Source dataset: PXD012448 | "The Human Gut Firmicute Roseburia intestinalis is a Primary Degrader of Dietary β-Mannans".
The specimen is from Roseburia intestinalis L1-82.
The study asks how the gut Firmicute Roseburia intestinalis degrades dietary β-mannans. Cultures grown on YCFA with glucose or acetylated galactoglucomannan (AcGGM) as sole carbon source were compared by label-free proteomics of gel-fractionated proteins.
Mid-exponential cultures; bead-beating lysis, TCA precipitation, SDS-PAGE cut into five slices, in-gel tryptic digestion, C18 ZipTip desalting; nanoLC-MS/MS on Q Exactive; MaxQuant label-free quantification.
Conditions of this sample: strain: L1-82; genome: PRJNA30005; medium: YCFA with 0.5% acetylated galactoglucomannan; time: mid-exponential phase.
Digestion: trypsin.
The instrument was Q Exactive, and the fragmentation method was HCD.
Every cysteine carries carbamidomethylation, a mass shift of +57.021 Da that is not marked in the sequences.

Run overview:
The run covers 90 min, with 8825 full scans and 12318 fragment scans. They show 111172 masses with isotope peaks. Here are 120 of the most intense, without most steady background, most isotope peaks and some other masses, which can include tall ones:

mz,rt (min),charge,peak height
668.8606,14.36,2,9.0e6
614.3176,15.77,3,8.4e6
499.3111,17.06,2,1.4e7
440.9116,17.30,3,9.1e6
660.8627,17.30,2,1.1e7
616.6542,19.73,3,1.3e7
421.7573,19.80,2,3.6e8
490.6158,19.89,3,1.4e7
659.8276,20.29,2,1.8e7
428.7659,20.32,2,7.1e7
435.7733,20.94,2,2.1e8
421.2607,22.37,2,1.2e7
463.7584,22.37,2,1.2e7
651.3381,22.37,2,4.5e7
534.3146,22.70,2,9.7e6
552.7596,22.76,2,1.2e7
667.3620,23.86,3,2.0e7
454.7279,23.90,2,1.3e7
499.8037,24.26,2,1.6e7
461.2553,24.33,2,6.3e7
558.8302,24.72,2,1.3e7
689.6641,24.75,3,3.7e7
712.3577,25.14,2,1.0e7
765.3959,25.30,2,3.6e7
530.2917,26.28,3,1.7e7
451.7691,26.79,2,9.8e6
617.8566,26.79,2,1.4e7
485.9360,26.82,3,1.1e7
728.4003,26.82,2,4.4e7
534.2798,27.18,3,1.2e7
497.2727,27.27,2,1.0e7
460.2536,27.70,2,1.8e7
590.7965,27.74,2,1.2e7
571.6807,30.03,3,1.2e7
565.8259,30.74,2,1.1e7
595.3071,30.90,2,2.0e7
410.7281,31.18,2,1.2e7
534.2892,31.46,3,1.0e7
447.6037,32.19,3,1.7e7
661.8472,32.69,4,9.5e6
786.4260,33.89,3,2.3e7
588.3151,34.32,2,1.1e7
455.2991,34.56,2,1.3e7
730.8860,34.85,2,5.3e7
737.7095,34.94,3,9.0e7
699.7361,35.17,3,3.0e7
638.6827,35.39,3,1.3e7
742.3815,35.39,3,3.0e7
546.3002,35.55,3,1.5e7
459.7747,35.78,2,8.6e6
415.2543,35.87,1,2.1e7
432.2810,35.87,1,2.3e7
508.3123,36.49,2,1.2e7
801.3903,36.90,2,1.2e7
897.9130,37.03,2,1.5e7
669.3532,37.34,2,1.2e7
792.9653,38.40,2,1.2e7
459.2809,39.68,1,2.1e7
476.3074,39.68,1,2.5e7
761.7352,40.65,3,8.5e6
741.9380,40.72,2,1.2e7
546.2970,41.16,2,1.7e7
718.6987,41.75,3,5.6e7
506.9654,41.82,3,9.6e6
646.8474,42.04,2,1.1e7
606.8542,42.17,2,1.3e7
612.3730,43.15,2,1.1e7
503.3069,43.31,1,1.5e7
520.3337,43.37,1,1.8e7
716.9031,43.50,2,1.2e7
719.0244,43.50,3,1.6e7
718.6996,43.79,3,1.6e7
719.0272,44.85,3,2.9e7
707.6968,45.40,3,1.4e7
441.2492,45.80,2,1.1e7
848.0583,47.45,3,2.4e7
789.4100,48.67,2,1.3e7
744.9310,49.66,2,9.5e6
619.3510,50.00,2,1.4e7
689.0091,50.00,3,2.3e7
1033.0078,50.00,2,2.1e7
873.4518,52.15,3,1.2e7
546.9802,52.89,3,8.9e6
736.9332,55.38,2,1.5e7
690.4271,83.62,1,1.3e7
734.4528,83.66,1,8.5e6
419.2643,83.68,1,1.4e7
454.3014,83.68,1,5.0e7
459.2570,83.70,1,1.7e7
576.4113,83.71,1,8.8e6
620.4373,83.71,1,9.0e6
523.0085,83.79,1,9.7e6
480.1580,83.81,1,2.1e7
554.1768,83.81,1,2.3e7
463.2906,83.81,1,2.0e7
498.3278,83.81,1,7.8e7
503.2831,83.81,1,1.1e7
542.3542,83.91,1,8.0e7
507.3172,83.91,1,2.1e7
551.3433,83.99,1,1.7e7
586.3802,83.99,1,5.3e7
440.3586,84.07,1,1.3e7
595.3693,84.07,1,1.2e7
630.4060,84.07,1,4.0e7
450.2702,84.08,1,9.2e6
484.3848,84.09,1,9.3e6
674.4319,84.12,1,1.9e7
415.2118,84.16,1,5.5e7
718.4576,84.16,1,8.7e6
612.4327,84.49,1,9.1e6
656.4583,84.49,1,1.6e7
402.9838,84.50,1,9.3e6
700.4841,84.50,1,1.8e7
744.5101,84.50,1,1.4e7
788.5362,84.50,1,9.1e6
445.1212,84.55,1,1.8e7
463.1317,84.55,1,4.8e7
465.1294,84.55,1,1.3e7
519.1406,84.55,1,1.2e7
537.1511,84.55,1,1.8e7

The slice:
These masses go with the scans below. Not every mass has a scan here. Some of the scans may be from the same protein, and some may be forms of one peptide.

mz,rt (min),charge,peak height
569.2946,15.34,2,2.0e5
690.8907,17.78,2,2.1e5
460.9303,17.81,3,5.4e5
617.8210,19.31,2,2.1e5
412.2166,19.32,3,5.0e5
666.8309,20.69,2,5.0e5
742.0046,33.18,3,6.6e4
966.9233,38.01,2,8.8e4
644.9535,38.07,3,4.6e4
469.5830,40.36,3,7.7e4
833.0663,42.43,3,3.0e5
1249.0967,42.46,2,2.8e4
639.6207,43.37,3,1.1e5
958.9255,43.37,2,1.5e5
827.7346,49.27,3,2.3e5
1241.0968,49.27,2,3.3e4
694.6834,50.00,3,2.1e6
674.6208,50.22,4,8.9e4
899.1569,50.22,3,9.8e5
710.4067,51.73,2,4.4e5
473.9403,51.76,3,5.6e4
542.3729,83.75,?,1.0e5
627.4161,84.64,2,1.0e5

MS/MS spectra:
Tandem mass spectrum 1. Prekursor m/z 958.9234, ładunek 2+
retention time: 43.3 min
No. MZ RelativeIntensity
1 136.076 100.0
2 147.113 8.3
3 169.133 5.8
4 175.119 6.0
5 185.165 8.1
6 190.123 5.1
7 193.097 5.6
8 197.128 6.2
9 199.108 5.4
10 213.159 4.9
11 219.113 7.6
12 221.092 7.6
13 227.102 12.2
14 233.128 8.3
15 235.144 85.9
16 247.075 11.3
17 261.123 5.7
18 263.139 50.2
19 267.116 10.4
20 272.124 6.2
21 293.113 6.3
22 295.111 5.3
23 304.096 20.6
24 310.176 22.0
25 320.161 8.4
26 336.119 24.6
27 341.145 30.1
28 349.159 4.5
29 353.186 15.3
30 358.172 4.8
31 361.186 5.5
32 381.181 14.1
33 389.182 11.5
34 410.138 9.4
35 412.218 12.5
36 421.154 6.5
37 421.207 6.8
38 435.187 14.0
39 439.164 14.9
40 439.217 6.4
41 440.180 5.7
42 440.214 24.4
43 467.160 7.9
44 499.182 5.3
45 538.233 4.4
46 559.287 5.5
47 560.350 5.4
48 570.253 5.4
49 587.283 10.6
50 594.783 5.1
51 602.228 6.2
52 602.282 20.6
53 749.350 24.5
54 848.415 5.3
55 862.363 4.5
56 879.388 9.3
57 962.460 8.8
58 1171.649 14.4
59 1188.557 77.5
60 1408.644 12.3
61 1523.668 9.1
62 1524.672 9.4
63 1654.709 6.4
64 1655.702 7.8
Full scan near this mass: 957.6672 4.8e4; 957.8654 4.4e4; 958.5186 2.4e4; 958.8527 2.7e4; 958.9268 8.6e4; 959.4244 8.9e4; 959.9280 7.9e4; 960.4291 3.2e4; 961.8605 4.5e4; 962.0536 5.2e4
Peak labels:
* 147.11 = y1 +K
* 310.18 = y2 +Y
* 439.22 = y3 +E
* 602.28 = y4 +Y
* 749.35 = y5 +F
* 848.42 = y6 +V
* 962.46 = y7 +N
* 1188.56 = y9 +PE
* 594.78 = y9++
* 1408.64 = y11 +GY
* 1523.67 = y12 +D
* 1654.71 = y13 +M
* 263.14 = b2 +VY
* 421.21 = y3-H2O
* 235.14 = a2
* 193.10 = int(GY-CO)
* 199.11 = int(PE-CO)
* 221.09 = int(GY)
* 227.10 = int(PE)
* 233.13 = int(YP-CO)
* 247.08 = int(MD)
* 261.12 = int(YP)
* 267.12 = int(YM-CO)
* 293.11 = int(YE)
* 295.11 = int(YM)
* 304.10 = int(MDG)
* 336.12 = int(DGY)
* 341.15 = int(PEN)
* 361.19 = int(NVF)
* 410.14 = int(YMD)
* 440.18 = int(FYE)
* 440.21 = int(PENV)
* 467.16 = int(YMDG)
* 587.28 = int(PENVF)
* 136.08 = imm Y
* 1524.67 = y12 isotope
* 1655.70 = y13 isotope
Proposed sequence: VYMDGYPENVFYEYK
Confidence in the match: 99%
Could also be: none

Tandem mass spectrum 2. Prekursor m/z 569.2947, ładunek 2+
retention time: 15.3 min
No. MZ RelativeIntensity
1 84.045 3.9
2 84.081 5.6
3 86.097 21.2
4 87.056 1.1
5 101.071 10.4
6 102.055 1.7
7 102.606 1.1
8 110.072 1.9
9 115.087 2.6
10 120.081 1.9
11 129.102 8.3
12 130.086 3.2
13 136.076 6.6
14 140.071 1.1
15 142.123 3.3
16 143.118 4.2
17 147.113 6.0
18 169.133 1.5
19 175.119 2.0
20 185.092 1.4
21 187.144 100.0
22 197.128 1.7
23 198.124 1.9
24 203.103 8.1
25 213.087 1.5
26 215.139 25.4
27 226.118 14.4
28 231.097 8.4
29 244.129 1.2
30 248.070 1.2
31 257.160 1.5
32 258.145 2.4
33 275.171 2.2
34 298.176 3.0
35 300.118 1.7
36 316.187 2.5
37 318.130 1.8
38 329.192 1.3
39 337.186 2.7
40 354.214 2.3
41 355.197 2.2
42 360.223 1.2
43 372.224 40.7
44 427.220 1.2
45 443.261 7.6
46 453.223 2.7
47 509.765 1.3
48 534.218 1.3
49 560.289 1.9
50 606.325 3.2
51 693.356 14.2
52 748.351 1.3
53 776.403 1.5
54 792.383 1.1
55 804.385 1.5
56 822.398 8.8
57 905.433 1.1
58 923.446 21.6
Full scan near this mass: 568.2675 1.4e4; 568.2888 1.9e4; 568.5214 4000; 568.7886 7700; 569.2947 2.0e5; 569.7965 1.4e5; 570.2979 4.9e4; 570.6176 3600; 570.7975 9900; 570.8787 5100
Peak labels:
* 147.11 = y1 +K
* 275.17 = y2 +Q
* 372.22 = y3 +P
* 443.26 = y4 +A
* 606.33 = y5 +Y
* 693.36 = y6 +S
* 822.40 = y7 +E
* 923.45 = y8 +T
* 215.14 = b2 +TL
* 316.19 = b3 +T
* 129.10 = y1-H2O
* 130.09 = y1-NH3
* 257.16 = y2-H2O
* 258.15 = y2-NH3
* 354.21 = y3-H2O
* 355.20 = y3-NH3
* 804.39 = y7-H2O
* 905.43 = y8-H2O
* 453.22 = y8-H2O++
* 509.77 = y9-H2O++
* 197.13 = b2-H2O
* 298.18 = b3-H2O
* 427.22 = b4-H2O
* 748.35 = b7-H2O
* 187.14 = a2
* 560.29 = parent-H2O++
* 198.12 = int(PQ-CO)
* 203.10 = int(TE-CO)
* 213.09 = int(TE-H2O)
* 226.12 = int(PQ)
* 231.10 = int(TE)
* 300.12 = int(TES-H2O)
* 318.13 = int(TES)
* 84.05 = imm E-H2O
* 84.08 = imm K-NH3
* 86.10 = imm L/I
* 101.07 = imm Q
* 102.06 = imm E
* 136.08 = imm Y
Proposed sequence: TLTESYAPQK
Confidence in the match: 99%
Could also be: none

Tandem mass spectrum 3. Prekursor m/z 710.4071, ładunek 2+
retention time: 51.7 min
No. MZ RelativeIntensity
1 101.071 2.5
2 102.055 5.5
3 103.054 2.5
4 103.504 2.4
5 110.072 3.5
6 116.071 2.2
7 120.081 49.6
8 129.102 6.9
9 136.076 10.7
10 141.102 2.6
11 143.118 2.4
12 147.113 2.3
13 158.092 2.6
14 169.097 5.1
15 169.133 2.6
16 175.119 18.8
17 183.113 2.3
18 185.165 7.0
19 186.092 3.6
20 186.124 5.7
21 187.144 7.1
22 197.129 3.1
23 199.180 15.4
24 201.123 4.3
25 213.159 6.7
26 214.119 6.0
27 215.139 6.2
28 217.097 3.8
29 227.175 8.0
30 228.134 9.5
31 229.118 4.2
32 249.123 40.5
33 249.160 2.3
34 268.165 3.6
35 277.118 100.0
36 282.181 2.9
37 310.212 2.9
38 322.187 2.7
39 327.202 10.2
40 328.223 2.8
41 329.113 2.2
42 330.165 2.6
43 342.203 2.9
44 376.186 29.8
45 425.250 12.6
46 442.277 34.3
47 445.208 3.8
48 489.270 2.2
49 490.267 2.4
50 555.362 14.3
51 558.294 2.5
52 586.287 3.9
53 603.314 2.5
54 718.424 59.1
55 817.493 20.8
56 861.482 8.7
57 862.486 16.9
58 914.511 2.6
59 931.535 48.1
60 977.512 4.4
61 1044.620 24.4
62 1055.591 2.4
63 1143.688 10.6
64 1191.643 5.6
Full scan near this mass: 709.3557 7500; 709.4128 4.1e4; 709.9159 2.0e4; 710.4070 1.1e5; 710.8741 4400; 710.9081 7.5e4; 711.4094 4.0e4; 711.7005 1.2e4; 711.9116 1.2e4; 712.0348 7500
Peak labels:
* 175.12 = y1 +R
* 442.28 = y4 +PAV
* 555.36 = y5 +I
* 718.42 = y6 +Y
* 817.49 = y7 +V
* 931.54 = y8 +N
* 1044.62 = y9 +L
* 1143.69 = y10 +V
* 277.12 = b2 +FE
* 376.19 = b3 +V
* 489.27 = b4 +L
* 603.31 = b5 +N
* 158.09 = y1-NH3
* 425.25 = y4-NH3
* 914.51 = y8-NH3
* 586.29 = b5-NH3
* 249.12 = a2
* 141.10 = int(PA-CO)
* 169.10 = int(PA)
* 185.17 = int(VL-CO)
* 186.12 = int(NV-CO)
* 201.12 = int(EV-CO)
* 213.16 = int(VL)
* 214.12 = int(NV)
* 228.13 = int(LN)
* 229.12 = int(EV)
* 268.17 = int(PAV)
* 282.18 = int(IPA)
* 327.20 = int(VLN)
* 342.20 = int(EVL)
* 490.27 = int(LNVY)
* 102.06 = imm E
* 120.08 = imm F
* 136.08 = imm Y
Proposed sequence: FEVLNVYIPAVR
Confidence in the match: 99%
Could also be: none

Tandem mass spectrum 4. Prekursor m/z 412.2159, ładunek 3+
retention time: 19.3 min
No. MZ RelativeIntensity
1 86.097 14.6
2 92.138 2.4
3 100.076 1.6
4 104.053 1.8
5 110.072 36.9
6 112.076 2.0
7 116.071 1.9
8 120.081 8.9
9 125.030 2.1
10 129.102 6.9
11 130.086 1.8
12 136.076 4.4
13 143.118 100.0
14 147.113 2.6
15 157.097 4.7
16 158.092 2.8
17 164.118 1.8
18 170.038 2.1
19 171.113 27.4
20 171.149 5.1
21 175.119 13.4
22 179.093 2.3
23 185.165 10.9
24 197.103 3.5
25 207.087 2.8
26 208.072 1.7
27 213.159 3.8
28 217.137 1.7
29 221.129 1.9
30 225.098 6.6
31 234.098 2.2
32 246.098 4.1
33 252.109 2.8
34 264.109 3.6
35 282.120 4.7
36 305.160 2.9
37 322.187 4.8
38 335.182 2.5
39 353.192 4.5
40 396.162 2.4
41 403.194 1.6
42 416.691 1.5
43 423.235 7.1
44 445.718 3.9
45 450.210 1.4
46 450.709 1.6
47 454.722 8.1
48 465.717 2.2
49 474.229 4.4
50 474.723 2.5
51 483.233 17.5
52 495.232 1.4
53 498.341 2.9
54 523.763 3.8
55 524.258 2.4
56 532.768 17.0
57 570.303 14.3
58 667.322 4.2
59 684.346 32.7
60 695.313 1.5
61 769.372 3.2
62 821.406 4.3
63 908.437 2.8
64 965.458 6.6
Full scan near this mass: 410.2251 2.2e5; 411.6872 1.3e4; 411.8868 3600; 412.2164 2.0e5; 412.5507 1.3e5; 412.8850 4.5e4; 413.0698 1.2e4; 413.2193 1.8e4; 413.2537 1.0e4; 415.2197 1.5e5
Peak labels:
* 175.12 = y1 +R
* 322.19 = y2 +F
* 423.24 = y3 +T
* 570.30 = y4 +F
* 684.35 = y5 +N
* 821.41 = y6 +H
* 908.44 = y7 +S
* 454.72 = y7++
* 965.46 = y8 +G
* 483.23 = y8++
* 532.77 = y9++ +V
* 171.11 = b2 +AV
* 158.09 = y1-NH3
* 305.16 = y2-NH3
* 667.32 = y5-NH3
* 445.72 = y7-H2O++
* 474.23 = y8-H2O++
* 474.72 = y8-NH3++
* 523.76 = y9-H2O++
* 524.26 = y9-NH3++
* 143.12 = a2
* 129.10 = int(VG-CO)
* 157.10 = int(VG)
* 197.10 = int(SH-CO)
* 207.09 = int(SH-H2O)
* 225.10 = int(SH)
* 252.11 = int(HN)
* 264.11 = int(GSH-H2O)
* 282.12 = int(GSH)
* 396.16 = int(GSHN)
* 110.07 = imm H
* 120.08 = imm F
Proposed sequence: AVVGSHNFTFR
Confidence in the match: 99%
Could also be: none

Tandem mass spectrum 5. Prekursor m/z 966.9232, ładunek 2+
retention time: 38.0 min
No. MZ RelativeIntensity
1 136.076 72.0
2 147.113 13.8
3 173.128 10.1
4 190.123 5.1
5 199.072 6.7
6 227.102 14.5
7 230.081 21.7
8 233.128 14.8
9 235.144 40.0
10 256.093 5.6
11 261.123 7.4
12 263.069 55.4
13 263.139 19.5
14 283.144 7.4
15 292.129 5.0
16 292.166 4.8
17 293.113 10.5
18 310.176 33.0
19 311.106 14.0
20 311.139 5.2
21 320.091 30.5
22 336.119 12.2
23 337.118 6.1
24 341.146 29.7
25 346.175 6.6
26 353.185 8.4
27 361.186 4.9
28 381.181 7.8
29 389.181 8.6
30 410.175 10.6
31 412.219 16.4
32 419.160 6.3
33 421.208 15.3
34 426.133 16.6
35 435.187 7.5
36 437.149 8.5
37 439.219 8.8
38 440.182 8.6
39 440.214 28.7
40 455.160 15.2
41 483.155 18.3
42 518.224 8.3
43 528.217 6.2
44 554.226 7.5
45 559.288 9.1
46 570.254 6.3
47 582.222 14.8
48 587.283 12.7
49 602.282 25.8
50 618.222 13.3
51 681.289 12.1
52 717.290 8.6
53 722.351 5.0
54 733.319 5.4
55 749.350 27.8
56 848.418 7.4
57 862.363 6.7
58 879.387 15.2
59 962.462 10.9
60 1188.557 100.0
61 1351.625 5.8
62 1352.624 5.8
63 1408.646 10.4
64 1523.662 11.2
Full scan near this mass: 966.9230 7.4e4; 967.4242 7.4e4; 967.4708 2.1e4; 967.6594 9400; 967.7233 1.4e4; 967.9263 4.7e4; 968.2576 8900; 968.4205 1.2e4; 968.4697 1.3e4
Against scan 1, this peptide measures about 16.00 Da heavier. The peaks in common include scan 1's y3, y4, y5, y6, y7, y9, y11 and y12.
Peak labels:
* 147.11 = y1 +K
* 310.18 = y2 +Y
* 439.22 = y3 +E
* 602.28 = y4 +Y
* 749.35 = y5 +F
* 848.42 = y6 +V
* 962.46 = y7 +N
* 1188.56 = y9 +PE
* 1351.63 = y10 +Y
* 1408.65 = y11 +G
* 1523.66 = y12 +D
* 263.14 = b2 +VY
* 410.18 = b3 +M(ox)
* 582.22 = b5 +DG
* 292.17 = y2-H2O
* 421.21 = y3-H2O
* 346.18 = b3-CH4SO
* 518.22 = b5-CH4SO
* 681.29 = b6-CH4SO
* 235.14 = a2
* 554.23 = a5
* 227.10 = int(PE)
* 233.13 = int(YP-CO)
* 261.12 = int(YP)
* 263.07 = int(M(ox)D)
* 283.14 = int(FY-CO)
* 293.11 = int(YE)
* 311.11 = int(YM(ox))
* 311.14 = int(FY)
* 320.09 = int(M(ox)DG)
* 336.12 = int(DGY)
* 341.15 = int(PEN)
* 361.19 = int(NVF)
* 426.13 = int(YM(ox)D)
* 440.18 = int(FYE)
* 440.21 = int(PENV)
* 483.16 = int(YM(ox)DG)
* 587.28 = int(PENVF)
* 136.08 = imm Y
* 1352.62 = y10 isotope
Proposed sequence: VYM(ox)DGYPENVFYEYK
Confidence in the match: 99%
Could also be: none

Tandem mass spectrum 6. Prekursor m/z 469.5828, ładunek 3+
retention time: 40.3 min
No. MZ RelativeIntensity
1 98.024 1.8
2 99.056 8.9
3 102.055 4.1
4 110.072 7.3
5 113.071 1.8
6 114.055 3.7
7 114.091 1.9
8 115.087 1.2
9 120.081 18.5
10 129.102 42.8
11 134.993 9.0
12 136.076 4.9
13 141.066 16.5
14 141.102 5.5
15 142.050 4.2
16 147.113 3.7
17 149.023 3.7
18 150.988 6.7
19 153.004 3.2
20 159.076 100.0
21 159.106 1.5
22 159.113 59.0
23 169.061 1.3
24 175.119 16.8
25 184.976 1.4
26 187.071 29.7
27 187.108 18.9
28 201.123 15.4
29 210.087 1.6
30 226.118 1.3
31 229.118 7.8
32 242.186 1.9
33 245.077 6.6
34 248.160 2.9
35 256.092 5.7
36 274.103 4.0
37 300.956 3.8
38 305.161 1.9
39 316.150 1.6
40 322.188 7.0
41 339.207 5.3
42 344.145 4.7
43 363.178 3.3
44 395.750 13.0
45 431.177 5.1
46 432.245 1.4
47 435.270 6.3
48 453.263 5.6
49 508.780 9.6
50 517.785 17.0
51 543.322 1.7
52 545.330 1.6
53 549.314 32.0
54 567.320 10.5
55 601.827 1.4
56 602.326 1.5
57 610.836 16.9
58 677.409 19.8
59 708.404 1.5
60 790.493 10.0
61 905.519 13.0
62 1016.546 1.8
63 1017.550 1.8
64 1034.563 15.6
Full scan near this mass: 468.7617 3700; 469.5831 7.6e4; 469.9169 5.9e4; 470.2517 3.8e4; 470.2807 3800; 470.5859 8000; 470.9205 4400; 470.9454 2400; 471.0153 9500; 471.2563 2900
Peak labels:
* 175.12 = y1 +R
* 322.19 = y2 +F
* 435.27 = y3 +L
* 549.31 = y4 +N
* 677.41 = y5 +K
* 339.21 = y5++
* 790.49 = y6 +L
* 395.75 = y6++
* 905.52 = y7 +D
* 453.26 = y7++
* 1034.56 = y8 +E
* 517.79 = y8++
* 567.32 = y9++ +V
* 610.84 = y10++ +S
* 187.07 = b2 +DA
* 274.10 = b3 +S
* 305.16 = y2-NH3
* 1016.55 = y8-H2O
* 508.78 = y8-H2O++
* 601.83 = y10-H2O++
* 602.33 = y10-NH3++
* 169.06 = b2-H2O
* 256.09 = b3-H2O
* 159.08 = a2
* 159.11 = int(SV-CO)
* 187.11 = int(SV)
* 201.12 = int(VE-CO)
* 229.12 = int(VE)
* 242.19 = int(LK)
* 245.08 = int(ED)
* 316.15 = int(SVE)
* 344.15 = int(VED)
* 431.18 = int(SVED)
* 102.06 = imm E
* 120.08 = imm F
* 1017.55 = y8-H2O isotope
Proposed sequence: DASVEDLKNLFR
Confidence in the match: 99%
Could also be: none

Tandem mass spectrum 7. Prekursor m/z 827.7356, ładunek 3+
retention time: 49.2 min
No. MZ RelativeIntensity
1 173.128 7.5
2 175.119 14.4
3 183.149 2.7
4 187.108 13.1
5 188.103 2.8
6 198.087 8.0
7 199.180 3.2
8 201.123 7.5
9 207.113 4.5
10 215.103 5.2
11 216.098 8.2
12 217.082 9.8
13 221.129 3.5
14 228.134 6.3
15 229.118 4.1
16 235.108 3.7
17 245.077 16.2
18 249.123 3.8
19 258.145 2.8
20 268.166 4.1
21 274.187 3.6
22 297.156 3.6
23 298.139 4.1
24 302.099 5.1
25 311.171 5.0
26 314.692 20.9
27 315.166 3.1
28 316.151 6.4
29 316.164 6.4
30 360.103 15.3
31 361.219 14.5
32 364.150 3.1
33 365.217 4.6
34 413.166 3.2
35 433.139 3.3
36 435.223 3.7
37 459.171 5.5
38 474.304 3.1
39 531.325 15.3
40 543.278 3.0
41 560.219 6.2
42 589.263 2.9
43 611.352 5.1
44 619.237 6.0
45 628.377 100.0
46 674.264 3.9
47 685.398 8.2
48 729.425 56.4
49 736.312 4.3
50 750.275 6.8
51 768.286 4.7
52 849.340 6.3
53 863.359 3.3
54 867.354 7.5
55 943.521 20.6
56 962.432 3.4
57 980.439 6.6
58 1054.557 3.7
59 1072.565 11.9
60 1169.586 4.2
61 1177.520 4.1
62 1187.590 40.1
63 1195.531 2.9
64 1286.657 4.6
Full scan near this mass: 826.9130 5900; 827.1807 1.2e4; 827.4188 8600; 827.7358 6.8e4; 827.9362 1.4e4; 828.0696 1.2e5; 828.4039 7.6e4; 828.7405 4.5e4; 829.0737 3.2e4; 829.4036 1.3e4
Peak labels:
* 175.12 = y1 +R
* 274.19 = y2 +V
* 361.22 = y3 +S
* 474.30 = y4 +I
* 531.33 = y5 +G
* 628.38 = y6 +P
* 314.69 = y6++
* 729.43 = y7 +T
* 365.22 = y7++
* 943.52 = y9 +DV
* 1072.57 = y10 +E
* 1187.59 = y11 +D
* 1286.66 = y12 +V
* 187.11 = b2 +VS
* 435.22 = b4 +FT
* 736.31 = b7 +DEG
* 867.35 = b8 +M
* 980.44 = b9 +I
* 1195.53 = b11 +NT
* 611.35 = y6-NH3
* 1054.56 = y10-H2O
* 1169.59 = y11-H2O
* 316.16 = b3-H2O
* 849.34 = b8-H2O
* 962.43 = b9-H2O
* 1177.52 = b11-H2O
* 173.13 = int(TV-CO)
* 188.10 = int(NT-CO)
* 198.09 = int(NT-H2O)
* 201.12 = int(TV)
* 207.11 = int(SF-CO)
* 215.10 = int(VD)
* 216.10 = int(NT)
* 217.08 = int(TD)
* 221.13 = int(FT-CO)
* 228.13 = int(IN)
* 235.11 = int(SF)
* 245.08 = int(DE)
* 249.12 = int(FT)
* 258.15 = int(GIS)
* 268.17 = int(PGI)
* 297.16 = int(NTV-H2O)
* 298.14 = int(TVD-H2O)
* 302.10 = int(DEG)
* 315.17 = int(NTV)
* 316.15 = int(TVD)
* 360.10 = int(DED)
* 364.15 = int(FTD)
* 433.14 = int(DEGM)
* 459.17 = int(VDED)
Proposed sequence: VSFTDEGMINTVDEDVTPGISVR
Confidence in the match: 99%
Could also be: none

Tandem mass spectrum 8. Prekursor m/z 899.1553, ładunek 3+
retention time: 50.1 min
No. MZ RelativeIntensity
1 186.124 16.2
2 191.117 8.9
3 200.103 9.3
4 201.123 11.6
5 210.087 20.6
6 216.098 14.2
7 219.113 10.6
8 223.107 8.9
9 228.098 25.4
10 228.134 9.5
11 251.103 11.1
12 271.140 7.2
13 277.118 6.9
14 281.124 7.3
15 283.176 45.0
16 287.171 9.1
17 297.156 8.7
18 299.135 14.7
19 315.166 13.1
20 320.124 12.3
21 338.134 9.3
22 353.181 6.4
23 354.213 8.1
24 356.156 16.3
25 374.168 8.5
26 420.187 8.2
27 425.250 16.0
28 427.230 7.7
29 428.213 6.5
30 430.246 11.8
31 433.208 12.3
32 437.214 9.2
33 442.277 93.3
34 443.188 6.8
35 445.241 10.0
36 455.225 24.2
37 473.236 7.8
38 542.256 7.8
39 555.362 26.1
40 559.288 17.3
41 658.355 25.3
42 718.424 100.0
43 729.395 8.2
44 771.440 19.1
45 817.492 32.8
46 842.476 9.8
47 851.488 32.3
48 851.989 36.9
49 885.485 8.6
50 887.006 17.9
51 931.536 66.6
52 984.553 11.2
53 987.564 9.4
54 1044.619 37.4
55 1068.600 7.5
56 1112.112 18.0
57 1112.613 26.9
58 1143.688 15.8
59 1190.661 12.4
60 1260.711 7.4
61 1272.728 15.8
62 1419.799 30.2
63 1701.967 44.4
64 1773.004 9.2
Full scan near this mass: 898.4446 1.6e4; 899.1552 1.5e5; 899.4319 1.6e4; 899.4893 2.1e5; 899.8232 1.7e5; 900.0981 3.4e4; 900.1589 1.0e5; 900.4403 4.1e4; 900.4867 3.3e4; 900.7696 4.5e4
Relative to scan 3, the neutral mass is about 1275.64 Da heavier. Recurring here: that scan's y4, y5, y6, y7, y8, y9 and y10.
Peak labels:
* 442.28 = y4
* 555.36 = y5 +I
* 718.42 = y6 +Y
* 817.49 = y7 +V
* 931.54 = y8 +N
* 1044.62 = y9 +L
* 1143.69 = y10 +V
* 1272.73 = y11 +E
* 1419.80 = y12 +F
* 1701.97 = y15 +PGK
* 851.49 = y15++
* 1773.00 = y16 +A
* 887.01 = y16++
* 1068.60 = y19++ +YSI
* 1112.11 = y20++ +S
* 374.17 = b5
* 473.24 = b6 +V
* 425.25 = y4-NH3
* 842.48 = y15-H2O++
* 228.10 = b3-H2O
* 299.14 = b4-H2O
* 356.16 = b5-H2O
* 455.23 = b6-H2O
* 542.26 = b7-H2O
* 445.24 = a6
* 186.12 = int(GK)
* 201.12 = int(SI)
* 216.10 = int(SAG)
* 223.11 = int(SY-CO)
* 228.13 = int(LN)
* 251.10 = int(SY)
* 277.12 = int(FE)
* 283.18 = int(PGK)
* 315.17 = int(SAGV)
* 320.12 = int(SYS-H2O)
* 338.13 = int(SYS)
* 354.21 = int(APGK)
* 430.25 = int(PGKF)
* 559.29 = int(PGKFE)
* 658.36 = int(PGKFEV)
* 851.99 = y15++ isotope
* 1112.61 = y20++ isotope
Proposed sequence: GTSAGVSYSIAPGKFEVLNVYIPAVR
Confidence in the match: 99%
Could also be: none

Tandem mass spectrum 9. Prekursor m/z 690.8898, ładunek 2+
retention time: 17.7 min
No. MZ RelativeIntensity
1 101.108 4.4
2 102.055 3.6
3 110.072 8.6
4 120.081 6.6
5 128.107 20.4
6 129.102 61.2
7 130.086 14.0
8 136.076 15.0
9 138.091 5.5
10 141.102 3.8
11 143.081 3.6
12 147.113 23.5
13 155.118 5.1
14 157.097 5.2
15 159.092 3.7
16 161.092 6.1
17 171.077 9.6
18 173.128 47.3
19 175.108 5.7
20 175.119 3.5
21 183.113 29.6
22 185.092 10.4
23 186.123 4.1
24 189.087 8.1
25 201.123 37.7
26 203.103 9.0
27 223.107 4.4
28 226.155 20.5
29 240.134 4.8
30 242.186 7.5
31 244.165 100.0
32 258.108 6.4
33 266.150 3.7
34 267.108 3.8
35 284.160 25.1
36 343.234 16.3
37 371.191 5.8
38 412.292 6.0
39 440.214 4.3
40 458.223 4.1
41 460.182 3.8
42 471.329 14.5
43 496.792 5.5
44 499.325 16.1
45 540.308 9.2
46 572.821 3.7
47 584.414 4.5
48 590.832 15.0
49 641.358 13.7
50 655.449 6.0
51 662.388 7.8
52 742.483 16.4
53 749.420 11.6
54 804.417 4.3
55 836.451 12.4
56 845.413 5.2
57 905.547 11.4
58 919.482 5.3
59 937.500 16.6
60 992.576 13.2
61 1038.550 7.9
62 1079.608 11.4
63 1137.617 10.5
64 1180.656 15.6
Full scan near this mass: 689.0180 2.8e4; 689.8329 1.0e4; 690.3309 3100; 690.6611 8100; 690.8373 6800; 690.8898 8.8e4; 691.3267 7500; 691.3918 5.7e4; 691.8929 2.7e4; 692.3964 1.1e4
Peak labels:
* 147.11 = y1 +K
* 244.17 = y2 +P
* 343.23 = y3 +V
* 471.33 = y4 +K
* 584.41 = y5 +I
* 655.45 = y6 +A
* 742.48 = y7 +S
* 905.55 = y8 +Y
* 992.58 = y9 +S
* 496.79 = y9++
* 1079.61 = y10 +S
* 540.31 = y10++
* 1180.66 = y11 +T
* 590.83 = y11++
* 641.36 = y12++ +T
* 201.12 = b2 +VT
* 1038.55 = b10
* 1137.62 = b11 +V
* 129.10 = y1-H2O
* 130.09 = y1-NH3
* 226.16 = y2-H2O
* 183.11 = b2-H2O
* 284.16 = b3-H2O
* 371.19 = b4-H2O
* 458.22 = b5-H2O
* 173.13 = a2
* 161.09 = int(TS-CO)
* 171.08 = int(TS-H2O)
* 175.11 = int(TT-CO)
* 185.09 = int(TT-H2O)
* 189.09 = int(TS)
* 203.10 = int(TT)
* 242.19 = int(IK)
* 412.29 = int(AIKV)
* 101.11 = imm K
* 136.08 = imm Y
Proposed sequence: VTTSSYSAIKVPK
Confidence in the match: 99%
Could also be: none

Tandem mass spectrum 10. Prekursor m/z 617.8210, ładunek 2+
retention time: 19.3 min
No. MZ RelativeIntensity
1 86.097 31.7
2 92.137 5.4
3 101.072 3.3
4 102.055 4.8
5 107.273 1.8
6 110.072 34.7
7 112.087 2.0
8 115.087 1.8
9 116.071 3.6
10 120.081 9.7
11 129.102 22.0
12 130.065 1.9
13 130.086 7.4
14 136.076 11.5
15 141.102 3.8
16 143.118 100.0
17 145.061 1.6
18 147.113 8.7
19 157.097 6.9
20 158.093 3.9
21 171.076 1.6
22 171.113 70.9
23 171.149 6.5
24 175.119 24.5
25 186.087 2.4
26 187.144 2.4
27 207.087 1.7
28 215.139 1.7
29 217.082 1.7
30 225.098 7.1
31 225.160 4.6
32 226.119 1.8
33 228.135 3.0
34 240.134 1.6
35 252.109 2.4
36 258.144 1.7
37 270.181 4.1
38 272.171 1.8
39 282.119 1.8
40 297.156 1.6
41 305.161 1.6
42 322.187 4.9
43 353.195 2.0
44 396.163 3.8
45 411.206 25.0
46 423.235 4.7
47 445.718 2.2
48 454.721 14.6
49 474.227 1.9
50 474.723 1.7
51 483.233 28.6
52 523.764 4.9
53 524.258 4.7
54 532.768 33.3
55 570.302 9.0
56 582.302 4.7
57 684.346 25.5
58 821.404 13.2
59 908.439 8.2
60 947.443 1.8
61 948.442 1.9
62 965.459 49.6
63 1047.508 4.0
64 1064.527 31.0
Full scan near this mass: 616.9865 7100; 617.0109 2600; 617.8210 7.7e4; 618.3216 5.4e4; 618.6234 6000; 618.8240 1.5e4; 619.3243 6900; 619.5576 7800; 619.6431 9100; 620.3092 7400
Same neutral mass as scan 4, at another charge and at about the same time. Shared peaks include that scan's y4, y5, y6, y7, y7++, y8, y8++ and y9++.
Peak labels:
* 175.12 = y1 +R
* 322.19 = y2 +F
* 423.24 = y3 +T
* 570.30 = y4 +F
* 684.35 = y5 +N
* 821.40 = y6 +H
* 411.21 = y6++
* 908.44 = y7 +S
* 454.72 = y7++
* 965.46 = y8 +G
* 483.23 = y8++
* 1064.53 = y9 +V
* 532.77 = y9++
* 582.30 = y10++ +V
* 171.11 = b2 +AV
* 270.18 = b3 +V
* 158.09 = y1-NH3
* 305.16 = y2-NH3
* 445.72 = y7-H2O++
* 947.44 = y8-H2O
* 474.23 = y8-H2O++
* 474.72 = y8-NH3++
* 1047.51 = y9-NH3
* 523.76 = y9-H2O++
* 524.26 = y9-NH3++
* 143.12 = a2
* 129.10 = int(VG-CO)
* 145.06 = int(GS)
* 157.10 = int(VG)
* 207.09 = int(SH-H2O)
* 225.10 = int(SH)
* 252.11 = int(HN)
* 282.12 = int(GSH)
* 396.16 = int(GSHN)
* 110.07 = imm H
* 112.09 = imm R-NH3
* 120.08 = imm F
* 948.44 = y8-H2O isotope
Proposed sequence: AVVGSHNFTFR
Confidence in the match: 99%
Could also be: none

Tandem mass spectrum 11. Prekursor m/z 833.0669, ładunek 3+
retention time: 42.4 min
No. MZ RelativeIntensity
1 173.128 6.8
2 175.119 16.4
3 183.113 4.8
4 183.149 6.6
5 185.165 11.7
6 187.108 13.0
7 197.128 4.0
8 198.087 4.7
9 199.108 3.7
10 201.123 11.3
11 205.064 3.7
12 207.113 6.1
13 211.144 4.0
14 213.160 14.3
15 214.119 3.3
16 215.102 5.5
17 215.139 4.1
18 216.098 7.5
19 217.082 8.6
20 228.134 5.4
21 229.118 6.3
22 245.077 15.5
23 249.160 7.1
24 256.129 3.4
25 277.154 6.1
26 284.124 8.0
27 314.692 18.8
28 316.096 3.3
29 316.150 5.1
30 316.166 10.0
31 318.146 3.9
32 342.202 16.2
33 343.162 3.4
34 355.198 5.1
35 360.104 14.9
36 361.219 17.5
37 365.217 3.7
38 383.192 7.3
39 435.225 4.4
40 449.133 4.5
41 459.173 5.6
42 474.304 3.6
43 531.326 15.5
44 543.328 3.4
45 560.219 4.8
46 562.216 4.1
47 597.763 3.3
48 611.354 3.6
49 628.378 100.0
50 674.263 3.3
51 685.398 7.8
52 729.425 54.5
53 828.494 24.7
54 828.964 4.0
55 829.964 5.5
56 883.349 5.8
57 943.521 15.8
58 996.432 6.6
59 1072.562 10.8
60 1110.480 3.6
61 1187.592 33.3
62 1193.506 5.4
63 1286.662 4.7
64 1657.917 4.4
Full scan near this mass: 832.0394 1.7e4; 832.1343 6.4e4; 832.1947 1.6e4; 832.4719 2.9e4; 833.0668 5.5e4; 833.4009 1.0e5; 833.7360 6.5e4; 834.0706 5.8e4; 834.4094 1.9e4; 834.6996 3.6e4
Against scan 7, this peptide measures about 15.99 Da heavier. Shared peaks include scan 7's y6, y6++, y7, y7++, y9, y10, y11 and y12. Moved by the same mass: scan 7's b8 to 883.35, b9 to 996.43.
Peak labels:
* 175.12 = y1 +R
* 361.22 = y3 +SV
* 474.30 = y4 +I
* 531.33 = y5 +G
* 628.38 = y6 +P
* 314.69 = y6++
* 729.43 = y7 +T
* 365.22 = y7++
* 828.49 = y8 +V
* 943.52 = y9 +D
* 1072.56 = y10 +E
* 1187.59 = y11 +D
* 1286.66 = y12 +V
* 187.11 = b2 +VS
* 435.23 = b4 +FT
* 883.35 = b8
* 996.43 = b9 +I
* 1110.48 = b10 +N
* 611.35 = y6-NH3
* 316.17 = b3-H2O
* 1193.51 = b11-H2O
* 173.13 = int(TV-CO)
* 183.11 = int(TV-H2O)
* 198.09 = int(NT-H2O)
* 199.11 = int(TP)
* 201.12 = int(TV)
* 205.06 = int(GM(ox))
* 215.10 = int(VD)
* 216.10 = int(NT)
* 217.08 = int(TD)
* 228.13 = int(IN)
* 245.08 = int(DE)
* 256.13 = int(TPG)
* 316.15 = int(TVD)
* 318.15 = int(GM(ox)I)
* 355.20 = int(VTPG)
* 360.10 = int(DED)
* 449.13 = int(DEGM(ox))
* 459.17 = int(VDED)
Proposed sequence: VSFTDEGM(ox)INTVDEDVTPGISVR
Confidence in the match: 99%
Could also be: none

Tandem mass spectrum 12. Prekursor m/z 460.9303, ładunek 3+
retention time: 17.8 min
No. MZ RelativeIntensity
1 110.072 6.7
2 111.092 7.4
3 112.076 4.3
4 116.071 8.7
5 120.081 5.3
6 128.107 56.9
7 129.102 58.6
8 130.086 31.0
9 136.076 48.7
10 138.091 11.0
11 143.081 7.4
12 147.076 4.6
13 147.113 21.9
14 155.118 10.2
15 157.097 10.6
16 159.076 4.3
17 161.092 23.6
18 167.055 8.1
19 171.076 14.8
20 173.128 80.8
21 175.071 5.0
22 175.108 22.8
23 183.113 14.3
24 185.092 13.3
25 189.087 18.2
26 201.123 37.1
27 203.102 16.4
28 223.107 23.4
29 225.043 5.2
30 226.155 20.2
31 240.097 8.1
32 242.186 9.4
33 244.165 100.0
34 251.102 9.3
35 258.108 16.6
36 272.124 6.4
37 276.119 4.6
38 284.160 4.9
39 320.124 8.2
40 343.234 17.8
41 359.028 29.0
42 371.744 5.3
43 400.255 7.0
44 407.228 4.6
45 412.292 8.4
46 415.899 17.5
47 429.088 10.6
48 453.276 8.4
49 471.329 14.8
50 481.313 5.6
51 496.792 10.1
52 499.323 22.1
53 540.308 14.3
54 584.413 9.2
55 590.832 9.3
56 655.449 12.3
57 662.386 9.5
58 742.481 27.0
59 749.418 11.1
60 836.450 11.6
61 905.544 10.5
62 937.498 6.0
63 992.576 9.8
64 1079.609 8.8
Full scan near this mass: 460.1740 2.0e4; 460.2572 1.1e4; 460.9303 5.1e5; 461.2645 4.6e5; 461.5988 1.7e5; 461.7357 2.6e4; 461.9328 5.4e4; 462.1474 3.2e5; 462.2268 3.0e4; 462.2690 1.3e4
Same neutral mass as scan 9, at another charge and at about the same time. Shared peaks include scan 9's y6, y7, y8, y9, y9++, y10, y10++ and y11++.
Peak labels:
* 147.11 = y1 +K
* 244.17 = y2 +P
* 343.23 = y3 +V
* 471.33 = y4 +K
* 584.41 = y5 +I
* 655.45 = y6 +A
* 742.48 = y7 +S
* 371.74 = y7++
* 905.54 = y8 +Y
* 453.28 = y8++
* 992.58 = y9 +S
* 496.79 = y9++
* 1079.61 = y10 +S
* 540.31 = y10++
* 590.83 = y11++ +T
* 201.12 = b2 +VT
* 129.10 = y1-H2O
* 130.09 = y1-NH3
* 226.16 = y2-H2O
* 183.11 = b2-H2O
* 284.16 = b3-H2O
* 173.13 = a2
* 147.08 = int(SS-CO)
* 159.08 = int(SA)
* 161.09 = int(TS-CO)
* 171.08 = int(TS-H2O)
* 175.07 = int(SS)
* 175.11 = int(TT-CO)
* 185.09 = int(TT-H2O)
* 189.09 = int(TS)
* 203.10 = int(TT)
* 223.11 = int(SY-CO)
* 242.19 = int(IK)
* 251.10 = int(SY)
* 258.11 = int(TSS-H2O)
* 276.12 = int(TSS)
* 400.26 = int(SAIK)
* 412.29 = int(AIKV)
* 136.08 = imm Y
Proposed sequence: VTTSSYSAIKVPK
Confidence in the match: 99%
Could also be: none

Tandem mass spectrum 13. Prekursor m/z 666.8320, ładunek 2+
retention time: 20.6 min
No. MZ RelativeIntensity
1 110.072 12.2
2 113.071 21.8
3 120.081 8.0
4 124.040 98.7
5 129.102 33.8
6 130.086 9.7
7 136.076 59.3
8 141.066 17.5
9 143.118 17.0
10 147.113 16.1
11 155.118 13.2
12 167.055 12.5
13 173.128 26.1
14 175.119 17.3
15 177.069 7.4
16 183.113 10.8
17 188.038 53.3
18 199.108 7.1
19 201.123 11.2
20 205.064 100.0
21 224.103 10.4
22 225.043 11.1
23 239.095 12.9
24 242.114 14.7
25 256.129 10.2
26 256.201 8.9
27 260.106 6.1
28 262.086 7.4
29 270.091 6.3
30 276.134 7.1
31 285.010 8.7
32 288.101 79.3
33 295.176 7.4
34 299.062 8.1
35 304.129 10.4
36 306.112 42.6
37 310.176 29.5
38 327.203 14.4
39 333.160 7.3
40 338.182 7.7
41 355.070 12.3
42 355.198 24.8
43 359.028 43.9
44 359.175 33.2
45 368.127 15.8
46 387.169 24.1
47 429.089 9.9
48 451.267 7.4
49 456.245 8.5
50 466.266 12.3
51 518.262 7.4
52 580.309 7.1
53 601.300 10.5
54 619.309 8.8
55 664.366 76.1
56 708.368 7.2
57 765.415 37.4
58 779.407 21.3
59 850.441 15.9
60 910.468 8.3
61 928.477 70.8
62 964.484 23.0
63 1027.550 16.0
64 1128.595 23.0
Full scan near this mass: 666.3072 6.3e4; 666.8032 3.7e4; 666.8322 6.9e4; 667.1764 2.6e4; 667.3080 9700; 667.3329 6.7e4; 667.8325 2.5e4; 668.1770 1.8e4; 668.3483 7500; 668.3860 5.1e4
Peak labels:
* 147.11 = y1 +K
* 310.18 = y2 +Y
* 466.27 = y4 +GV
* 664.37 = y6 +PT
* 765.42 = y7 +T
* 928.48 = y8 +Y
* 1027.55 = y9 +V
* 1128.60 = y10 +T
* 205.06 = b2 +GM(ox)
* 306.11 = b3 +T
* 129.10 = y1-H2O
* 130.09 = y1-NH3
* 910.47 = y8-H2O
* 141.07 = b2-CH4SO
* 242.11 = b3-CH4SO
* 288.10 = b3-H2O
* 387.17 = b4-H2O
* 177.07 = a2
* 173.13 = int(TV-CO)
* 183.11 = int(TV-H2O)
* 199.11 = int(TP)
* 201.12 = int(TV)
* 256.13 = int(PTG)
* 355.20 = int(PTGV)
* 518.26 = int(PTGVY)
* 136.08 = imm Y
Proposed sequence: GM(ox)TVYTPTGVYK
Confidence in the match: 99%
Could also be: none

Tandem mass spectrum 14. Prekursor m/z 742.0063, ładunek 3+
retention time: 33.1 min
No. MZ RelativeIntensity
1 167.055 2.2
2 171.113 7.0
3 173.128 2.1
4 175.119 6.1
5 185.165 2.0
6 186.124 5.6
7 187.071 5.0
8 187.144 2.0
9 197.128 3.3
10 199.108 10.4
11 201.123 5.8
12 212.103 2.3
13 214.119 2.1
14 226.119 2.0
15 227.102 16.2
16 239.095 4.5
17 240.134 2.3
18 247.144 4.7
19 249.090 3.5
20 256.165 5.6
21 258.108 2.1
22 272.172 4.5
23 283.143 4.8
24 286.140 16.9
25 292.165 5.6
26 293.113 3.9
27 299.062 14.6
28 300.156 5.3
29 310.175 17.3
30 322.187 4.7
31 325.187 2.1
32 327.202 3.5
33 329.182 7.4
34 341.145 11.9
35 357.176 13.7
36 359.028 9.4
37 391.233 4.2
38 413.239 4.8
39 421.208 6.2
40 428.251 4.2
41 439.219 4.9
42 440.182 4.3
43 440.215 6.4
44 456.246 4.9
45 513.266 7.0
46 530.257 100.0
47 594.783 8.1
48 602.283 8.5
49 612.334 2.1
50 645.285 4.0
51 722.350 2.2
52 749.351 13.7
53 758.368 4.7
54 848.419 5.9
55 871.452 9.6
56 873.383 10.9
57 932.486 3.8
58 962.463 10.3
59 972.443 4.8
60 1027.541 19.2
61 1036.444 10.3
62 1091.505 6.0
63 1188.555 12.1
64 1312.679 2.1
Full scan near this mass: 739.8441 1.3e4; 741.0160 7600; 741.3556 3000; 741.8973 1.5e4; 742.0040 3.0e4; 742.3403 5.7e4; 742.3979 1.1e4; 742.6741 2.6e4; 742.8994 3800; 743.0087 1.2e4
Against scan 5, this peptide measures about 291.17 Da heavier. The peaks in common include that scan's y2, y3, y4, y5, y6, y7 and y9. Shifted by that mass: scan 5's b5 to 873.38 (b7 here).
Peak labels:
* 310.18 = y2 +YK
* 439.22 = y3 +E
* 602.28 = y4 +Y
* 749.35 = y5 +F
* 848.42 = y6 +V
* 962.46 = y7 +N
* 1091.51 = y8 +E
* 1188.56 = y9 +P
* 594.78 = y9++
* 292.17 = b2 +YK
* 391.23 = b3 +V
* 873.38 = b7
* 1036.44 = b8 +Y
* 421.21 = y3-H2O
* 972.44 = b8-CH4SO
* 341.15 = int(PEN)
* 440.18 = int(FYE)
* 440.22 = int(PENV)
Proposed sequence: YKVYM(ox)DGYPENVFYEYK
Confidence in the match: 99%
Could also be: none

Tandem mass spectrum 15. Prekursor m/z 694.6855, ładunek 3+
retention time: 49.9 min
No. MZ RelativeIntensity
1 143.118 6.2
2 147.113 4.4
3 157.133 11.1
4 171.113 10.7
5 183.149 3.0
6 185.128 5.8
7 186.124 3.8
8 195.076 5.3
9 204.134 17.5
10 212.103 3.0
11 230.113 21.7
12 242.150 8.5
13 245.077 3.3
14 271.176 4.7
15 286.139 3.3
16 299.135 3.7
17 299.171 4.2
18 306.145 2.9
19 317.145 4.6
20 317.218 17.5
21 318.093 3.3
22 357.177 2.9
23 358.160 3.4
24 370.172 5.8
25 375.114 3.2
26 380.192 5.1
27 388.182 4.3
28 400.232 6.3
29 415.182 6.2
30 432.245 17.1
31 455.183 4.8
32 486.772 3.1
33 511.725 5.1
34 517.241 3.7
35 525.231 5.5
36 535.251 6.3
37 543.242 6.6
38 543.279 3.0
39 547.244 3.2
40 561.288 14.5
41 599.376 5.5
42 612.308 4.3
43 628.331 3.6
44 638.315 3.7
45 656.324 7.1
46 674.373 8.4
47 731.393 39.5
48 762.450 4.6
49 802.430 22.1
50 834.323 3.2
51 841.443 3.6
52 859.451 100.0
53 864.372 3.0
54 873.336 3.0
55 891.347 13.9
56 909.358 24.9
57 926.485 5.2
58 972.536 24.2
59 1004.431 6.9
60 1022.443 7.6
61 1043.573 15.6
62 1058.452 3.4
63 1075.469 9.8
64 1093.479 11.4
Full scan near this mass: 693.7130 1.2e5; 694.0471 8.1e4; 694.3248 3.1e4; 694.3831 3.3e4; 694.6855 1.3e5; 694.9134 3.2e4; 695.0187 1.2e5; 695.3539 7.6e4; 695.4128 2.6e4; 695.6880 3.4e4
Peak labels: none made
Proposed sequence: no confident match

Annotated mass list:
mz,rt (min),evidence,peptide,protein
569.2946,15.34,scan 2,TLTESYAPQK,Uncharacterized protein (C7GCS0)
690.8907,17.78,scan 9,VTTSSYSAIKVPK,Uncharacterized protein (C7GCS0)
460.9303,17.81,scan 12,VTTSSYSAIKVPK,Uncharacterized protein (C7GCS0)
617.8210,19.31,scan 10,AVVGSHNFTFR,NEAT domain-containing protein (C7GHV9)
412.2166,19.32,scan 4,AVVGSHNFTFR,NEAT domain-containing protein (C7GHV9)
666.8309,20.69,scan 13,GM(ox)TVYTPTGVYK,Uncharacterized protein (C7GCS0)
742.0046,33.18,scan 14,YKVYM(ox)DGYPENVFYEYK,Uncharacterized protein (C7GCS0)
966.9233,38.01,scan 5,VYM(ox)DGYPENVFYEYK,Uncharacterized protein (C7GCS0)
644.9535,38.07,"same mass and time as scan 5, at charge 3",VYM(ox)DGYPENVFYEYK,Uncharacterized protein (C7GCS0)
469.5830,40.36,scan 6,DASVEDLKNLFR,fucO
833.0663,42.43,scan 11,VSFTDEGM(ox)INTVDEDVTPGISVR,NEAT domain-containing protein (C7GHV9)
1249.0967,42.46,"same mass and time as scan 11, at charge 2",VSFTDEGM(ox)INTVDEDVTPGISVR,NEAT domain-containing protein (C7GHV9)
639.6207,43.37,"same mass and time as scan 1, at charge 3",VYMDGYPENVFYEYK,Uncharacterized protein (C7GCS0)
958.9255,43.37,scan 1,VYMDGYPENVFYEYK,Uncharacterized protein (C7GCS0)
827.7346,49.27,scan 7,VSFTDEGMINTVDEDVTPGISVR,NEAT domain-containing protein (C7GHV9)
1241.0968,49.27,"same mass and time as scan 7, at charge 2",VSFTDEGMINTVDEDVTPGISVR,NEAT domain-containing protein (C7GHV9)
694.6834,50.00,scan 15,not assigned,-
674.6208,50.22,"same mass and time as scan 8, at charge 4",GTSAGVSYSIAPGKFEVLNVYIPAVR,Uncharacterized protein (C7GCS0)
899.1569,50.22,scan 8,GTSAGVSYSIAPGKFEVLNVYIPAVR,Uncharacterized protein (C7GCS0)
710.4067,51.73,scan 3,FEVLNVYIPAVR,Uncharacterized protein (C7GCS0)
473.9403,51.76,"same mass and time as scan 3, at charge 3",FEVLNVYIPAVR,Uncharacterized protein (C7GCS0)
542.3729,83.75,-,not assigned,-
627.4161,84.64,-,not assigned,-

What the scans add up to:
- Scans 1, 2, 3, 5, 8, 9, 12, 13 and 14: 7 peptides of Uncharacterized protein (RIL182_01314, C7GCS0). These scans cover residues 124-149, 156-182 and 189-213 of its 215 residues.
- Scans 4, 7, 10 and 11: 2 peptides of NEAT domain-containing protein (ROSINTL182_09530, C7GHV9). These scans cover residues 40-62 and 131-141 of its 161 residues.